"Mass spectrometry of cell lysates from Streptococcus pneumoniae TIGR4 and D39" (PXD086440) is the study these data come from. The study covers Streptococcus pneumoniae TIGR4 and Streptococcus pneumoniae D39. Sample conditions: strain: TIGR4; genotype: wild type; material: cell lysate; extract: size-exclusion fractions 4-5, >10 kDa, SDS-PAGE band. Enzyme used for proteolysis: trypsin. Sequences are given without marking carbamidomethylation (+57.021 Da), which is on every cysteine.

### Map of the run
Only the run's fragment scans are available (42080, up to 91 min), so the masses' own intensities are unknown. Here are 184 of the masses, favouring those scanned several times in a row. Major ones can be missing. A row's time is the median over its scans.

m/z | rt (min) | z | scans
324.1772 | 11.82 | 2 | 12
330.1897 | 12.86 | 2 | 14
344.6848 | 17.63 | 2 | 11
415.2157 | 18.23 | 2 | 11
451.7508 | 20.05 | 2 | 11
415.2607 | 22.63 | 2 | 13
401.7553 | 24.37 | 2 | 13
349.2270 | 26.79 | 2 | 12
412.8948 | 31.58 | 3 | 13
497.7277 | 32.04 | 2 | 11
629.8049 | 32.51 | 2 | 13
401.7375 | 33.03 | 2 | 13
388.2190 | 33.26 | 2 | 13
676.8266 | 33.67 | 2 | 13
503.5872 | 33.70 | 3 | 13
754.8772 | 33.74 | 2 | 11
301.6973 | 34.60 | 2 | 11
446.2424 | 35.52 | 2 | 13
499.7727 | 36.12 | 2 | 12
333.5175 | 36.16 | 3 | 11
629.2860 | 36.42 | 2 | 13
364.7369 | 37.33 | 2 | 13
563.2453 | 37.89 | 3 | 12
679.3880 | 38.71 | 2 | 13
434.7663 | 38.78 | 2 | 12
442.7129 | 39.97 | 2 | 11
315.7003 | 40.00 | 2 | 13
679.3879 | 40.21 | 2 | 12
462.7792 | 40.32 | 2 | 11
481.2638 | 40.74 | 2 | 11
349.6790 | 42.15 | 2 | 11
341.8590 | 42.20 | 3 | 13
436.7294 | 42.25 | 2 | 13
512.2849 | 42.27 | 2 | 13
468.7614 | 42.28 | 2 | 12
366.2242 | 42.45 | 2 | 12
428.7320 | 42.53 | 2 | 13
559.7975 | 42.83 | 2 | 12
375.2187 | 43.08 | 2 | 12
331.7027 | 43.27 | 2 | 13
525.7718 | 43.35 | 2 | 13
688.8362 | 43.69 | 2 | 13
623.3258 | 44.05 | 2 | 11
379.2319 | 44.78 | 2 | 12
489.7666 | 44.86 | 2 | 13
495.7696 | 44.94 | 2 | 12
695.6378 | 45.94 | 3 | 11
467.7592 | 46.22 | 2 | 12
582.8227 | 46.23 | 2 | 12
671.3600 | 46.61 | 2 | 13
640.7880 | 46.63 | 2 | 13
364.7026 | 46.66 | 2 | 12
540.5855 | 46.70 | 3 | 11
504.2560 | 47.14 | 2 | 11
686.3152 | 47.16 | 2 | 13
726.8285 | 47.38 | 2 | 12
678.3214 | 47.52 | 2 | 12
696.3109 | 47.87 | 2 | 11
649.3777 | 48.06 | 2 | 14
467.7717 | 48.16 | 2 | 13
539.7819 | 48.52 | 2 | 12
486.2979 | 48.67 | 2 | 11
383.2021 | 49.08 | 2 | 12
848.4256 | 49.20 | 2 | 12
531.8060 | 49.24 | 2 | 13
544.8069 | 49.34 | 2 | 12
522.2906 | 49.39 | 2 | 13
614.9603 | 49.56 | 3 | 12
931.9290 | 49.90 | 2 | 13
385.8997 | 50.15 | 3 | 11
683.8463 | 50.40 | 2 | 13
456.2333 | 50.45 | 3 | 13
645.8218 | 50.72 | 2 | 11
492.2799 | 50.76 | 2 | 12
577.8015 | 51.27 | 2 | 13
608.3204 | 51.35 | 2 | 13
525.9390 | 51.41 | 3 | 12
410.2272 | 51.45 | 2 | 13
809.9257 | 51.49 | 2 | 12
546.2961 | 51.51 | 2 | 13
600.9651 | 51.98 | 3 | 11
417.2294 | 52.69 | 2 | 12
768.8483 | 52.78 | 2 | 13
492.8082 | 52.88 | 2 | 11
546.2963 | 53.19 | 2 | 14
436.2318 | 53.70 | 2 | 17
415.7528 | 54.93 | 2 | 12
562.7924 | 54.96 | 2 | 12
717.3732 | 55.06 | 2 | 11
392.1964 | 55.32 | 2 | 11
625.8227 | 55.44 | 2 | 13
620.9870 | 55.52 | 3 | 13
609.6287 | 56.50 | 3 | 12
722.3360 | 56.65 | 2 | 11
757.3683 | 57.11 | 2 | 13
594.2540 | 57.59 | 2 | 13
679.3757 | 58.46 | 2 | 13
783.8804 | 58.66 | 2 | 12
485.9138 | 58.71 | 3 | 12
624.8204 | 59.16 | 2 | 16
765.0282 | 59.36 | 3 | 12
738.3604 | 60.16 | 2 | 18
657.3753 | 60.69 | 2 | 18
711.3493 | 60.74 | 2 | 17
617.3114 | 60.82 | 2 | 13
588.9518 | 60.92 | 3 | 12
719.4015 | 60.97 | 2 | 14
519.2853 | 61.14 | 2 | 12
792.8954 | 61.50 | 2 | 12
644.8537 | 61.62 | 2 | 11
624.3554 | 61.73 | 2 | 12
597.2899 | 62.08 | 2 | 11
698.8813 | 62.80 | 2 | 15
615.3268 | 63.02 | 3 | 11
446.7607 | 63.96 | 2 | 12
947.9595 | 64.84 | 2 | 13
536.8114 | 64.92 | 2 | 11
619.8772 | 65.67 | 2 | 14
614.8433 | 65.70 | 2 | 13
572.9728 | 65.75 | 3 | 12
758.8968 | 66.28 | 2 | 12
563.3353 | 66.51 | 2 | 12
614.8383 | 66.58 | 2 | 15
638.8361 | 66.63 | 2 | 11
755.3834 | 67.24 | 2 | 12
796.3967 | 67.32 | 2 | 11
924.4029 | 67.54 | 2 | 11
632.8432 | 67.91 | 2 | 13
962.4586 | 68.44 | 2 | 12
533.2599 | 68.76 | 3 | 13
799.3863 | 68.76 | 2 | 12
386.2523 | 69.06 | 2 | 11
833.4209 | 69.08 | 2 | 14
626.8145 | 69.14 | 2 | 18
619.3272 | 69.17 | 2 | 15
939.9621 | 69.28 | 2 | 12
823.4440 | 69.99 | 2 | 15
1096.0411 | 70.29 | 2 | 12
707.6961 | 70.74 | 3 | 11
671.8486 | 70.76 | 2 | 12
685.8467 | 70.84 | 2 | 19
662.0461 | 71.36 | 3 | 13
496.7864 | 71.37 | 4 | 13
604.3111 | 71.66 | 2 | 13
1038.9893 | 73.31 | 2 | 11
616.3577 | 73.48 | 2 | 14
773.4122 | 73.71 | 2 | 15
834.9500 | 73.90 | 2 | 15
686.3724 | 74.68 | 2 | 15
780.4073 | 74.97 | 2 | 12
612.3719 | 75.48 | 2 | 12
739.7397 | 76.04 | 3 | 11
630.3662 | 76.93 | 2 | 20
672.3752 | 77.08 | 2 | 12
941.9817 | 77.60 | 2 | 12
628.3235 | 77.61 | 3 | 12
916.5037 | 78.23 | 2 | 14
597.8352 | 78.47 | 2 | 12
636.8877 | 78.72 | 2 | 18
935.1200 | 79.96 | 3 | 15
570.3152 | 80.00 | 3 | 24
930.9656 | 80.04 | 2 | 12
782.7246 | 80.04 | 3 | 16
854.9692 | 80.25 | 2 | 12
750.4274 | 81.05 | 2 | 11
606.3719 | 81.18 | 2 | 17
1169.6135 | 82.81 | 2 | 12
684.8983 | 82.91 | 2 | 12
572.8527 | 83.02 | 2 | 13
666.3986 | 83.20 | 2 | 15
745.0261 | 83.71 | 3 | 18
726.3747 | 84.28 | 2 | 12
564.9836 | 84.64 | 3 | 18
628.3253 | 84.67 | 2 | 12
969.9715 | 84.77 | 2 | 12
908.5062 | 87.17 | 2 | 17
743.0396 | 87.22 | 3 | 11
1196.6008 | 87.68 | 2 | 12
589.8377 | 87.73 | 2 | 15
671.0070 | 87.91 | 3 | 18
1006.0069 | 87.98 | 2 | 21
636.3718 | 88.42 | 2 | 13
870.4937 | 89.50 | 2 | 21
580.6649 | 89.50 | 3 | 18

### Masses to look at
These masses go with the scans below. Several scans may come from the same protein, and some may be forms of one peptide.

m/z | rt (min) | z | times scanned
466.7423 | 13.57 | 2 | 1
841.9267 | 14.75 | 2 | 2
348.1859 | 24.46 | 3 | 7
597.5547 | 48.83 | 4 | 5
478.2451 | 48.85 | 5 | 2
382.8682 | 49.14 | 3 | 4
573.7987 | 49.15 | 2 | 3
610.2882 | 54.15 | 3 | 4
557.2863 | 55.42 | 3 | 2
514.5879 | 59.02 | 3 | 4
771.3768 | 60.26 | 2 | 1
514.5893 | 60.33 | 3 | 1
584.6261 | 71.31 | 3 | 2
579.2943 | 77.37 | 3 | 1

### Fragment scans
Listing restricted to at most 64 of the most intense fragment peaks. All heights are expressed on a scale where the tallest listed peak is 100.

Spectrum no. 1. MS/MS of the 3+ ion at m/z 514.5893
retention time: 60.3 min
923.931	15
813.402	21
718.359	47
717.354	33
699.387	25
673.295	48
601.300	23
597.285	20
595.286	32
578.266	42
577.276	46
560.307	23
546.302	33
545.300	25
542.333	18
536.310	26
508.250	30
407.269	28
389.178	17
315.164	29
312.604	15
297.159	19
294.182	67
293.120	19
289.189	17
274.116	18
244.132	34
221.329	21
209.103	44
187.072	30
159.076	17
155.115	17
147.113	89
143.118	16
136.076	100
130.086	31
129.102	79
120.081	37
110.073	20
Top candidate: KDAVGEENYEIFK
Confidence in the match: 0.99
Fragment matches:
ion	m/z
imm F	120.081
y1-H2O	129.102
y1-NH3	130.086
imm Y	136.076
y1	147.113
b2	244.132
y2	294.182
b3-H2O	297.159
b3	315.164
y3	407.269
y4	536.310
y6	813.402
Likely interfering peptide: HALDASILGDAGQAAK/3 at m/z 513.27, with b2 209.103, y3 289.189, b5 508.250, b6 595.286, y8 717.354

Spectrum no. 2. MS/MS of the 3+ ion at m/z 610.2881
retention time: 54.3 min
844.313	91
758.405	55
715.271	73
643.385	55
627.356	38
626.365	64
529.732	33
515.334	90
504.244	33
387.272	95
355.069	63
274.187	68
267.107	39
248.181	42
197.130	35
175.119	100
Top candidate: STEHMEELNDQQIVR
Confidence in the match: 0.99
Fragment matches:
ion	m/z
y1	175.119
int EH	267.107
y2	274.187
y3	387.272
y4	515.334
y5-NH3	626.365
y5	643.385
b6	715.271
y6	758.405
b7	844.313

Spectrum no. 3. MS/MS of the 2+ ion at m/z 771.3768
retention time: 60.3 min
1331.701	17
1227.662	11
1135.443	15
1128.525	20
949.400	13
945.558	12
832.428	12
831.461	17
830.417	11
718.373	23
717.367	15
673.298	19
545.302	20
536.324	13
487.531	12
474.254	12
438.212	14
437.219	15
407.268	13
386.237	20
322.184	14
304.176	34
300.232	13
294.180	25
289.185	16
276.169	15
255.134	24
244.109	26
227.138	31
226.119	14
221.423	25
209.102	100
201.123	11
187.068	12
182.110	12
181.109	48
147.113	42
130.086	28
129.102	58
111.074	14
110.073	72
The same neutral mass as scan 1, in a different charge state and at about the same time. The peaks in common include scan 1's y1, y2 and y3.
Top candidate: KDAVGEENYEIFK
Confidence in the match: 0.90
Fragment matches:
ion	m/z
y1-H2O	129.102
y1-NH3	130.086
y1	147.113
b2-H2O	226.119
y2-H2O	276.169
y2	294.180
y3	407.268
y9	1128.525

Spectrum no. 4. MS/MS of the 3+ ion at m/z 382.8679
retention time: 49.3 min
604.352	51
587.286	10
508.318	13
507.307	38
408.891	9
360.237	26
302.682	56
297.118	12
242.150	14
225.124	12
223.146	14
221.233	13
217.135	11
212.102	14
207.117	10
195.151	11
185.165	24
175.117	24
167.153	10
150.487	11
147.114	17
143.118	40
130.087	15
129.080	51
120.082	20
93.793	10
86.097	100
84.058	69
Top candidate: EQGIDPFGKR
Confidence in the match: 0.90
Fragment matches:
ion	m/z
imm L/I	86.097
imm F	120.082
y1	175.117
b3-H2O	297.118
y5 2+	302.682
y3	360.237
y4	507.307
y5	604.352

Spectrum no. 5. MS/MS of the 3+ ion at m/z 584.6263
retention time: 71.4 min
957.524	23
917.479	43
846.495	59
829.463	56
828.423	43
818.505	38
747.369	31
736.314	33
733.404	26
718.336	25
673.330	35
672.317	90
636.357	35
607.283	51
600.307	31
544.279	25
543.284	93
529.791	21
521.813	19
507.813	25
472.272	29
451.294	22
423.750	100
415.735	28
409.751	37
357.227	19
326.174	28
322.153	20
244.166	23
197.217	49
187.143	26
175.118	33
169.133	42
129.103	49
Top candidate: KADLGDFLGVEGEVM[Oxidation]R
Confidence in the match: 0.90
Fragment matches:
ion	m/z
y1	175.118
y2	322.153
y3-CH4SO	357.227
y5-CH4SO	543.284
b6	600.307
y5	607.283
b7	747.369
y8-CH4SO	828.423
b9	917.479

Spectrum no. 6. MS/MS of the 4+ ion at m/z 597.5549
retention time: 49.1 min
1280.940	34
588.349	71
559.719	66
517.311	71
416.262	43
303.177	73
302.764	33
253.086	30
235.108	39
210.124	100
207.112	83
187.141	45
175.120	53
Top candidate: YANLDKEQLHDKNETATIAGR
Confidence in the match: 0.90
Fragment matches:
ion	m/z
y1	175.120
a2	207.112
b2	235.108
y3	303.177
y4	416.262
y5	517.311
y6	588.349

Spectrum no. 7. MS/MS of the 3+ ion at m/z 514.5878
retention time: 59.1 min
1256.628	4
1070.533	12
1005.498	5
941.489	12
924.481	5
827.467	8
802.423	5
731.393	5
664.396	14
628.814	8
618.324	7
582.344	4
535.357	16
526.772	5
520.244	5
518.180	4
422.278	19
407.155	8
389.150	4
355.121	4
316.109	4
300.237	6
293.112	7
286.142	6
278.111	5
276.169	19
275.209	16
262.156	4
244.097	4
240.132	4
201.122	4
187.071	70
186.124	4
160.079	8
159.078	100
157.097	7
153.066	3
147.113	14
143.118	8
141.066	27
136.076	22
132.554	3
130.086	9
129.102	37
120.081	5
Top candidate: DAVGEENYEIFKK
Confidence in the match: 0.99
Fragment matches:
ion	m/z
imm F	120.081
y1-H2O	129.102
y1-NH3	130.086
imm Y	136.076
y1	147.113
int VG	157.097
a2	159.078
b2	187.071
y2	275.209
int FK	276.169
b3	286.142
int YE	293.112
int ENY-H2O	389.150
int ENY	407.155
y3	422.278
int NYEI	520.244
y8-H2O 2+	526.772
y4	535.357
y10 2+	628.814
y5	664.396
y6	827.467
y7-NH3	924.481
y8	1070.533
y10	1256.628

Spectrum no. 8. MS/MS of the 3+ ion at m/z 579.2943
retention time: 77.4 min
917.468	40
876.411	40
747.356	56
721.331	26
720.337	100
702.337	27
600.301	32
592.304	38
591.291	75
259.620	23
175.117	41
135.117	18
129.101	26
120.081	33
Against scan 5, this peptide measures about 16.00 Da lighter. Recurring here: scan 5's b6, b7, b9 and y1. Moved by the same mass: scan 5's y5 to 591.291.
Top candidate: KADLGDFLGVEGEVMR
Confidence in the match: 0.90
Fragment matches:
ion	m/z
imm F	120.081
y1	175.117
y5	591.291
b6	600.301
y6-H2O	702.337
y6	720.337
b7	747.356
y8	876.411
b9	917.468

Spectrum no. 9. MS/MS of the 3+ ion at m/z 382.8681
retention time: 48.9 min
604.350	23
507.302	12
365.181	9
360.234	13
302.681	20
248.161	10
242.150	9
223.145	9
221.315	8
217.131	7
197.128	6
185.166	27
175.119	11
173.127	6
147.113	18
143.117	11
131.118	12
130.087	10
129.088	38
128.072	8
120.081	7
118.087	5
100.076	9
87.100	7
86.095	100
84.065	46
The same precursor as scan 4 and at about the same time. Shared peaks include that scan's y1, y3, y4, y5 and y5 2+.
Top candidate: EQGIDPFGKR
Confidence in the match: 0.90
Fragment matches:
ion	m/z
imm L/I	86.095
imm L/I iso1	87.100
imm F	120.081
y1	175.119
y5 2+	302.681
y3	360.234
y4	507.302
y5	604.350

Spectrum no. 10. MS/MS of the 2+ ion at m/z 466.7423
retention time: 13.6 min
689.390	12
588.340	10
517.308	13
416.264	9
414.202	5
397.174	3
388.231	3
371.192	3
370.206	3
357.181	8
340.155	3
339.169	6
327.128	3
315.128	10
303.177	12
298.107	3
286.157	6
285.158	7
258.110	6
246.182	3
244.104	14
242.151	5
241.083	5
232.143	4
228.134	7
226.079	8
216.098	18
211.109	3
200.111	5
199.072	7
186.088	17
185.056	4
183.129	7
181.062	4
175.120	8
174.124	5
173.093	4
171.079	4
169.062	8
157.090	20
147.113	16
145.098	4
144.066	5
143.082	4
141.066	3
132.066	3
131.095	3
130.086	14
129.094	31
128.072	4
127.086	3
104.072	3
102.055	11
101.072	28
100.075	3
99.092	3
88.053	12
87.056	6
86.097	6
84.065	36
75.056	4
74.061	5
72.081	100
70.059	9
Relative to scan 6, the neutral mass is about 1454.72 Da lighter. Recurring here: that scan's y1, y3, y4, y5 and y6.
Top candidate: NETATIAGR
Confidence in the match: 0.99
Fragment matches:
ion	m/z
imm T	74.061
imm L/I	86.097
a1	87.056
imm E	102.055
y1	175.120
a2	216.098
b2-H2O	226.079
y2	232.143
y3	303.177
b3-H2O	327.128
y4	416.264
y5	517.308
y6	588.340
y7	689.390

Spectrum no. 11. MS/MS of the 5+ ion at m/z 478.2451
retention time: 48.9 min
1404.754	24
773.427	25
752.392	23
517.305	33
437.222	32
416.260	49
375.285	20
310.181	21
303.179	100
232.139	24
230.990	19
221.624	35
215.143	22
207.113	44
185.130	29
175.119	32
Same neutral mass as scan 6, at another charge and at about the same time. Shared peaks include that scan's y1, y3, y4 and y5.
Top candidate: YANLDKEQLHDKNETATIAGR
Confidence in the match: 0.90
Fragment matches:
ion	m/z
y1	175.119
int IA	185.130
a2	207.113
y2	232.139
y3	303.179
y4	416.260
y5	517.305

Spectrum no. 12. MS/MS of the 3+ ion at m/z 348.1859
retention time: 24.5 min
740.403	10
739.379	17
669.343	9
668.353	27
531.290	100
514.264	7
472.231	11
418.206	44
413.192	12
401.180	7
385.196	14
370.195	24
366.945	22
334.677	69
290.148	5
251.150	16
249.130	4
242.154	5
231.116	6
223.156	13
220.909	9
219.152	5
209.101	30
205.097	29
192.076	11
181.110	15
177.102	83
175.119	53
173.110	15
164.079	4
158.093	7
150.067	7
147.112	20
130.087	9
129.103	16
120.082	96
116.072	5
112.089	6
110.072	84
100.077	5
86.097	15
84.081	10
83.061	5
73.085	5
Top candidate: VGFAHLQDR
Confidence in the match: 0.99
Fragment matches:
ion	m/z
imm L/I	86.097
imm H	110.072
imm F	120.082
a2	129.103
y1-NH3	158.093
y1	175.119
int GF-CO	177.102
int AH-CO	181.110
int GF	205.097
int AH	209.101
int HL-CO	223.156
int HL	251.150
y2	290.148
y5 2+	334.677
y6 2+	370.195
y3-NH3	401.180
int GFAH	413.192
y3	418.206
y8 2+	472.231
y4-NH3	514.264
y4	531.290
y5	668.353
y6	739.379

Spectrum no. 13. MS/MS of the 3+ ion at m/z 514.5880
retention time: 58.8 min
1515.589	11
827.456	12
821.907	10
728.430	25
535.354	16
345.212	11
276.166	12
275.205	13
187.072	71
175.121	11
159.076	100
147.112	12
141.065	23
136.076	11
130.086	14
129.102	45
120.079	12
The same precursor as scan 7 and at about the same time. The peaks in common include scan 7's b2, y1, y2, y4 and y6.
Top candidate: DAVGEENYEIFKK
Confidence in the match: 0.90
Fragment matches:
ion	m/z
imm F	120.079
y1-H2O	129.102
y1-NH3	130.086
imm Y	136.076
y1	147.112
a2	159.076
b2	187.072
y2	275.205
int FK	276.166
y4	535.354
y6	827.456

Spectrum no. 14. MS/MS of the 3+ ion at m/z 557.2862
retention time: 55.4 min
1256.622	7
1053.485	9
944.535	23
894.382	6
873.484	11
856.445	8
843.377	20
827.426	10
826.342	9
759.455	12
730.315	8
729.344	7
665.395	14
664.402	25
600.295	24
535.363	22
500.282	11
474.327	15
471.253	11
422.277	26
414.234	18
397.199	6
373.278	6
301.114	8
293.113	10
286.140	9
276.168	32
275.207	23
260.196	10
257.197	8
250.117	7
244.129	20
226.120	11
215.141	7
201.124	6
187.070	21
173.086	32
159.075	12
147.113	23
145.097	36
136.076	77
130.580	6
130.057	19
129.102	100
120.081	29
Against scan 1, the neutral mass is about 128.09 Da heavier. Recurring here: scan 1's b2 and y1. Moved by the same mass: that scan's y2 to 422.277 (y3 here), y3 to 535.363 (y4 here), y4 to 664.402 (y5 here).
Top candidate: KDAVGEENYEIFKK
Confidence in the match: 0.99
Fragment matches:
ion	m/z
imm F	120.081
y1-H2O	129.102
imm Y	136.076
y1	147.113
int DA-CO	159.075
int DA	187.070
b2-H2O	226.120
b2	244.129
y2-H2O	257.197
y2	275.207
int FK	276.168
int DAV	286.140
int YE	293.113
b4	414.234
y3	422.277
b5	471.253
y4	535.363
b6	600.295
y5	664.402
b7	729.344
b8-NH3	826.342
b8	843.377
y10	1256.622

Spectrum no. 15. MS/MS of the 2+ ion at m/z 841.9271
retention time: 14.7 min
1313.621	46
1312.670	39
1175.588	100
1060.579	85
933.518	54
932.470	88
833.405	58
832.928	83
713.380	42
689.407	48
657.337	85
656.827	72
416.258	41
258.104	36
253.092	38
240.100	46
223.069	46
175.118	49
Top candidate: EQLHDKNETATIAGR
Confidence in the match: 0.99
Fragment matches:
ion	m/z
y1	175.118
b2-H2O	240.100
int HD	253.092
b2	258.104
y4	416.258
y12 2+	656.827
y7	689.407
y13 2+	713.380
prec-H2O 2+	832.928
prec-NH3 2+	833.405
y9	932.470
y10	1060.579
y11	1175.588
y12	1312.670

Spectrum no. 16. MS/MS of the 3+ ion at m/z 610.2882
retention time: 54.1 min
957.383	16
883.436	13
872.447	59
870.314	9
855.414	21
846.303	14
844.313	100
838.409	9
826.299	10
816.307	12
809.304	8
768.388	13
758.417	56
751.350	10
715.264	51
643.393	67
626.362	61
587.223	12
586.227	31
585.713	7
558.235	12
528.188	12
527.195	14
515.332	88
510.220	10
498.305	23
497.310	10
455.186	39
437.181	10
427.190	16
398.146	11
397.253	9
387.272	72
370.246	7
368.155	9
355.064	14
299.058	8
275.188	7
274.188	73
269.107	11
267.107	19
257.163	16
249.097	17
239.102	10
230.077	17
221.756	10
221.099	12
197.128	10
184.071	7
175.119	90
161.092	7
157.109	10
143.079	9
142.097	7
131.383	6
The same precursor as scan 2 and at about the same time. Recurring here: that scan's b6, b7, y1, y2, y3, y4, y5 and y6.
Top candidate: STEHMEELNDQQIVR
Confidence in the match: 0.99
Fragment matches:
ion	m/z
y1-H2O	157.109
a2	161.092
y1	175.119
int ND	230.077
int EH-H2O	249.097
y2-NH3	257.163
int EH	267.107
int HM	269.107
y2	274.188
int TEH	368.155
y3-NH3	370.246
y3	387.272
b4-H2O	437.181
b4	455.186
y4-NH3	498.305
y4	515.332
int EHME	527.195
a5	558.235
b5	586.227
y5-NH3	626.362
y5	643.393
b6	715.264
y6	758.417
b7-H2O	826.299
b7	844.313
y7	872.447
b8	957.383

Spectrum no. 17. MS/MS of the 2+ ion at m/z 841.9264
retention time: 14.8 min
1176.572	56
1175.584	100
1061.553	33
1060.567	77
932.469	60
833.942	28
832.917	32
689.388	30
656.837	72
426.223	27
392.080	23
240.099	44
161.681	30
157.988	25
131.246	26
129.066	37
The same precursor as scan 15 and at about the same time. Recurring here: that scan's y9, y10, y11 and y12 2+.
Top candidate: EQLHDKNETATIAGR
Confidence in the match: 0.90
Fragment matches:
ion	m/z
int AG	129.066
b2-H2O	240.099
y12 2+	656.837
y7	689.388
prec-H2O 2+	832.917
y9	932.469
y10	1060.567
y11	1175.584

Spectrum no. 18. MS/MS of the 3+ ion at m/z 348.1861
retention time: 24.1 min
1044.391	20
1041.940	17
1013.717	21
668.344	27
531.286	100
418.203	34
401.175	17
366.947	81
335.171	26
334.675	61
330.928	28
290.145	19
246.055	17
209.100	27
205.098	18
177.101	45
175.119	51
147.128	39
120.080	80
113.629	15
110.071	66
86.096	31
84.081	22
The same precursor as scan 12 and at about the same time. Shared peaks include scan 12's y1, y2, y3, y4, y5 and y5 2+.
Top candidate: VGFAHLQDR
Confidence in the match: 0.99
Fragment matches:
ion	m/z
imm L/I	86.096
imm H	110.071
imm F	120.080
y1	175.119
int GF-CO	177.101
int GF	205.098
int AH	209.100
y2	290.145
y5 2+	334.675
y3-NH3	401.175
y3	418.203
y4	531.286
y5	668.344

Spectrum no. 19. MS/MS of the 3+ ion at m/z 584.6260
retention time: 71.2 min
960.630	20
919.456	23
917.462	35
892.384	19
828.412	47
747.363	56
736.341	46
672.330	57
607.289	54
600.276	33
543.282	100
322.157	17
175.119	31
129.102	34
Same precursor as scan 5 and at about the same time. Recurring here: scan 5's b7, b9, y1, y2 and y5.
Top candidate: KADLGDFLGVEGEVM[Oxidation]R
Confidence in the match: 0.90
Fragment matches:
ion	m/z
y1	175.119
y2	322.157
y5	607.289
y6-CH4SO	672.330
y6	736.341
b7	747.363
b9	917.462

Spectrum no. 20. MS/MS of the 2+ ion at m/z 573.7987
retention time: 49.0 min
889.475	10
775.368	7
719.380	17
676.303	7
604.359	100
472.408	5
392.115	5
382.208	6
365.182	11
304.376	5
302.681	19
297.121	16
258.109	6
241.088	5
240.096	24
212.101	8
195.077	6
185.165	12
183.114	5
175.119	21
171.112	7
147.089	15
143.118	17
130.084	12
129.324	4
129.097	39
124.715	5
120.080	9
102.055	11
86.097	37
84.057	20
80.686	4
Same neutral mass as scan 9, at another charge and at about the same time. Shared peaks include scan 9's y1, y5 and y5 2+.
Top candidate: EQGIDPFGKR
Confidence in the match: 0.90
Fragment matches:
ion	m/z
imm L/I	86.097
a1	102.055
imm F	120.080
int GI-CO	143.118
int GI	171.112
y1	175.119
b2-H2O	240.096
b2	258.109
b3-H2O	297.121
y5 2+	302.681
y5	604.359
y6	719.380
y8	889.475

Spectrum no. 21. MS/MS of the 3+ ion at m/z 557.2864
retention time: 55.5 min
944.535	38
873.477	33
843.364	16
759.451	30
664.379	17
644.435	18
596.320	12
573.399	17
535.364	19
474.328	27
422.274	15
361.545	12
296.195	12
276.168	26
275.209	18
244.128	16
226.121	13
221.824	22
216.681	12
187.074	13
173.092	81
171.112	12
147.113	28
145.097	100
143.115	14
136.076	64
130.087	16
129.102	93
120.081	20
Same precursor as scan 14 and at about the same time. Shared peaks include scan 14's b2, y1, y2, y3 and y4.
Top candidate: KDAVGEENYEIFKK
Confidence in the match: 0.90
Fragment matches:
ion	m/z
imm F	120.081
y1-H2O	129.102
y1-NH3	130.087
imm Y	136.076
y1	147.113
b2-H2O	226.121
b2	244.128
y2	275.209
y3	422.274
y4	535.364

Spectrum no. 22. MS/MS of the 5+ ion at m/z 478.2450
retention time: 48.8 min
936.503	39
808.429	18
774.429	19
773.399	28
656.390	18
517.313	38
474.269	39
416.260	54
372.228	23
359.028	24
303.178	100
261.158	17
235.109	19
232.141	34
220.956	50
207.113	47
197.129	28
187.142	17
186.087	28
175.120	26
The same precursor as scan 11 and at about the same time. The peaks in common include that scan's y1, y2, y3, y4 and y5.
Top candidate: YANLDKEQLHDKNETATIAGR
Confidence in the match: 0.90
Fragment matches:
ion	m/z
y1	175.120
int AN	186.087
a2	207.113
y2	232.141
b2	235.109
y3	303.178
y4	416.260
y5	517.313

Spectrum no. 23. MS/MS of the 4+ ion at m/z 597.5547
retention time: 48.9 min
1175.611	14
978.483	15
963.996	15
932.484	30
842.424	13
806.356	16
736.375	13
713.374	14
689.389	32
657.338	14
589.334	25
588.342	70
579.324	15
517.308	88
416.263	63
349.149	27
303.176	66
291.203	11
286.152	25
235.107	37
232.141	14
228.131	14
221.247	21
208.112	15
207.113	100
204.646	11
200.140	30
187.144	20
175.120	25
The same neutral mass as scan 11, at another charge and at about the same time. Recurring here: that scan's y1, y2, y3, y4 and y5.
Top candidate: YANLDKEQLHDKNETATIAGR
Confidence in the match: 0.99
Fragment matches:
ion	m/z
y1	175.120
a2	207.113
y2	232.141
b2	235.107
y3-NH3	286.152
y3	303.176
b3	349.149
y4	416.263
y5	517.308
y6	588.342
y7	689.389
y13 2+	713.374
y9	932.484
y11	1175.611

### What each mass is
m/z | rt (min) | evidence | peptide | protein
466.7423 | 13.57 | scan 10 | NETATIAGR | lysS
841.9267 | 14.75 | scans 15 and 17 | EQLHDKNETATIAGR | lysS
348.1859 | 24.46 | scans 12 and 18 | VGFAHLQDR | lysS
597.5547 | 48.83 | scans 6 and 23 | YANLDKEQLHDKNETATIAGR | lysS
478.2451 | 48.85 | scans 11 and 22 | YANLDKEQLHDKNETATIAGR | lysS
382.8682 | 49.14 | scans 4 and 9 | EQGIDPFGKR | lysS
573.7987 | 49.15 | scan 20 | EQGIDPFGKR | lysS
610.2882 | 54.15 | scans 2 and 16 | STEHMEELNDQQIVR | lysS
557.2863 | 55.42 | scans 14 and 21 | KDAVGEENYEIFKK | lysS
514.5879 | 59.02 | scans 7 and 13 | DAVGEENYEIFKK | lysS
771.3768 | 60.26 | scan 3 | KDAVGEENYEIFK | lysS
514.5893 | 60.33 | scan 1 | KDAVGEENYEIFK | lysS
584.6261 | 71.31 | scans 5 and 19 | KADLGDFLGVEGEVM[Oxidation]R | lysS
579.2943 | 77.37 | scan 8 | KADLGDFLGVEGEVMR | lysS

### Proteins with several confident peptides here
- Scans 1, 2, 3, 4, 5, 6, 7, 8, 9, 10, 11, 12, 13, 14, 15, 16, 17, 18, 19, 20, 21, 22 and 23: 10 peptides of Lysine--tRNA ligase (lysS, Q04LI2). These scans cover residues 2-16, 25-34, 48-68, 78-86 and 96-124 of its 496 residues.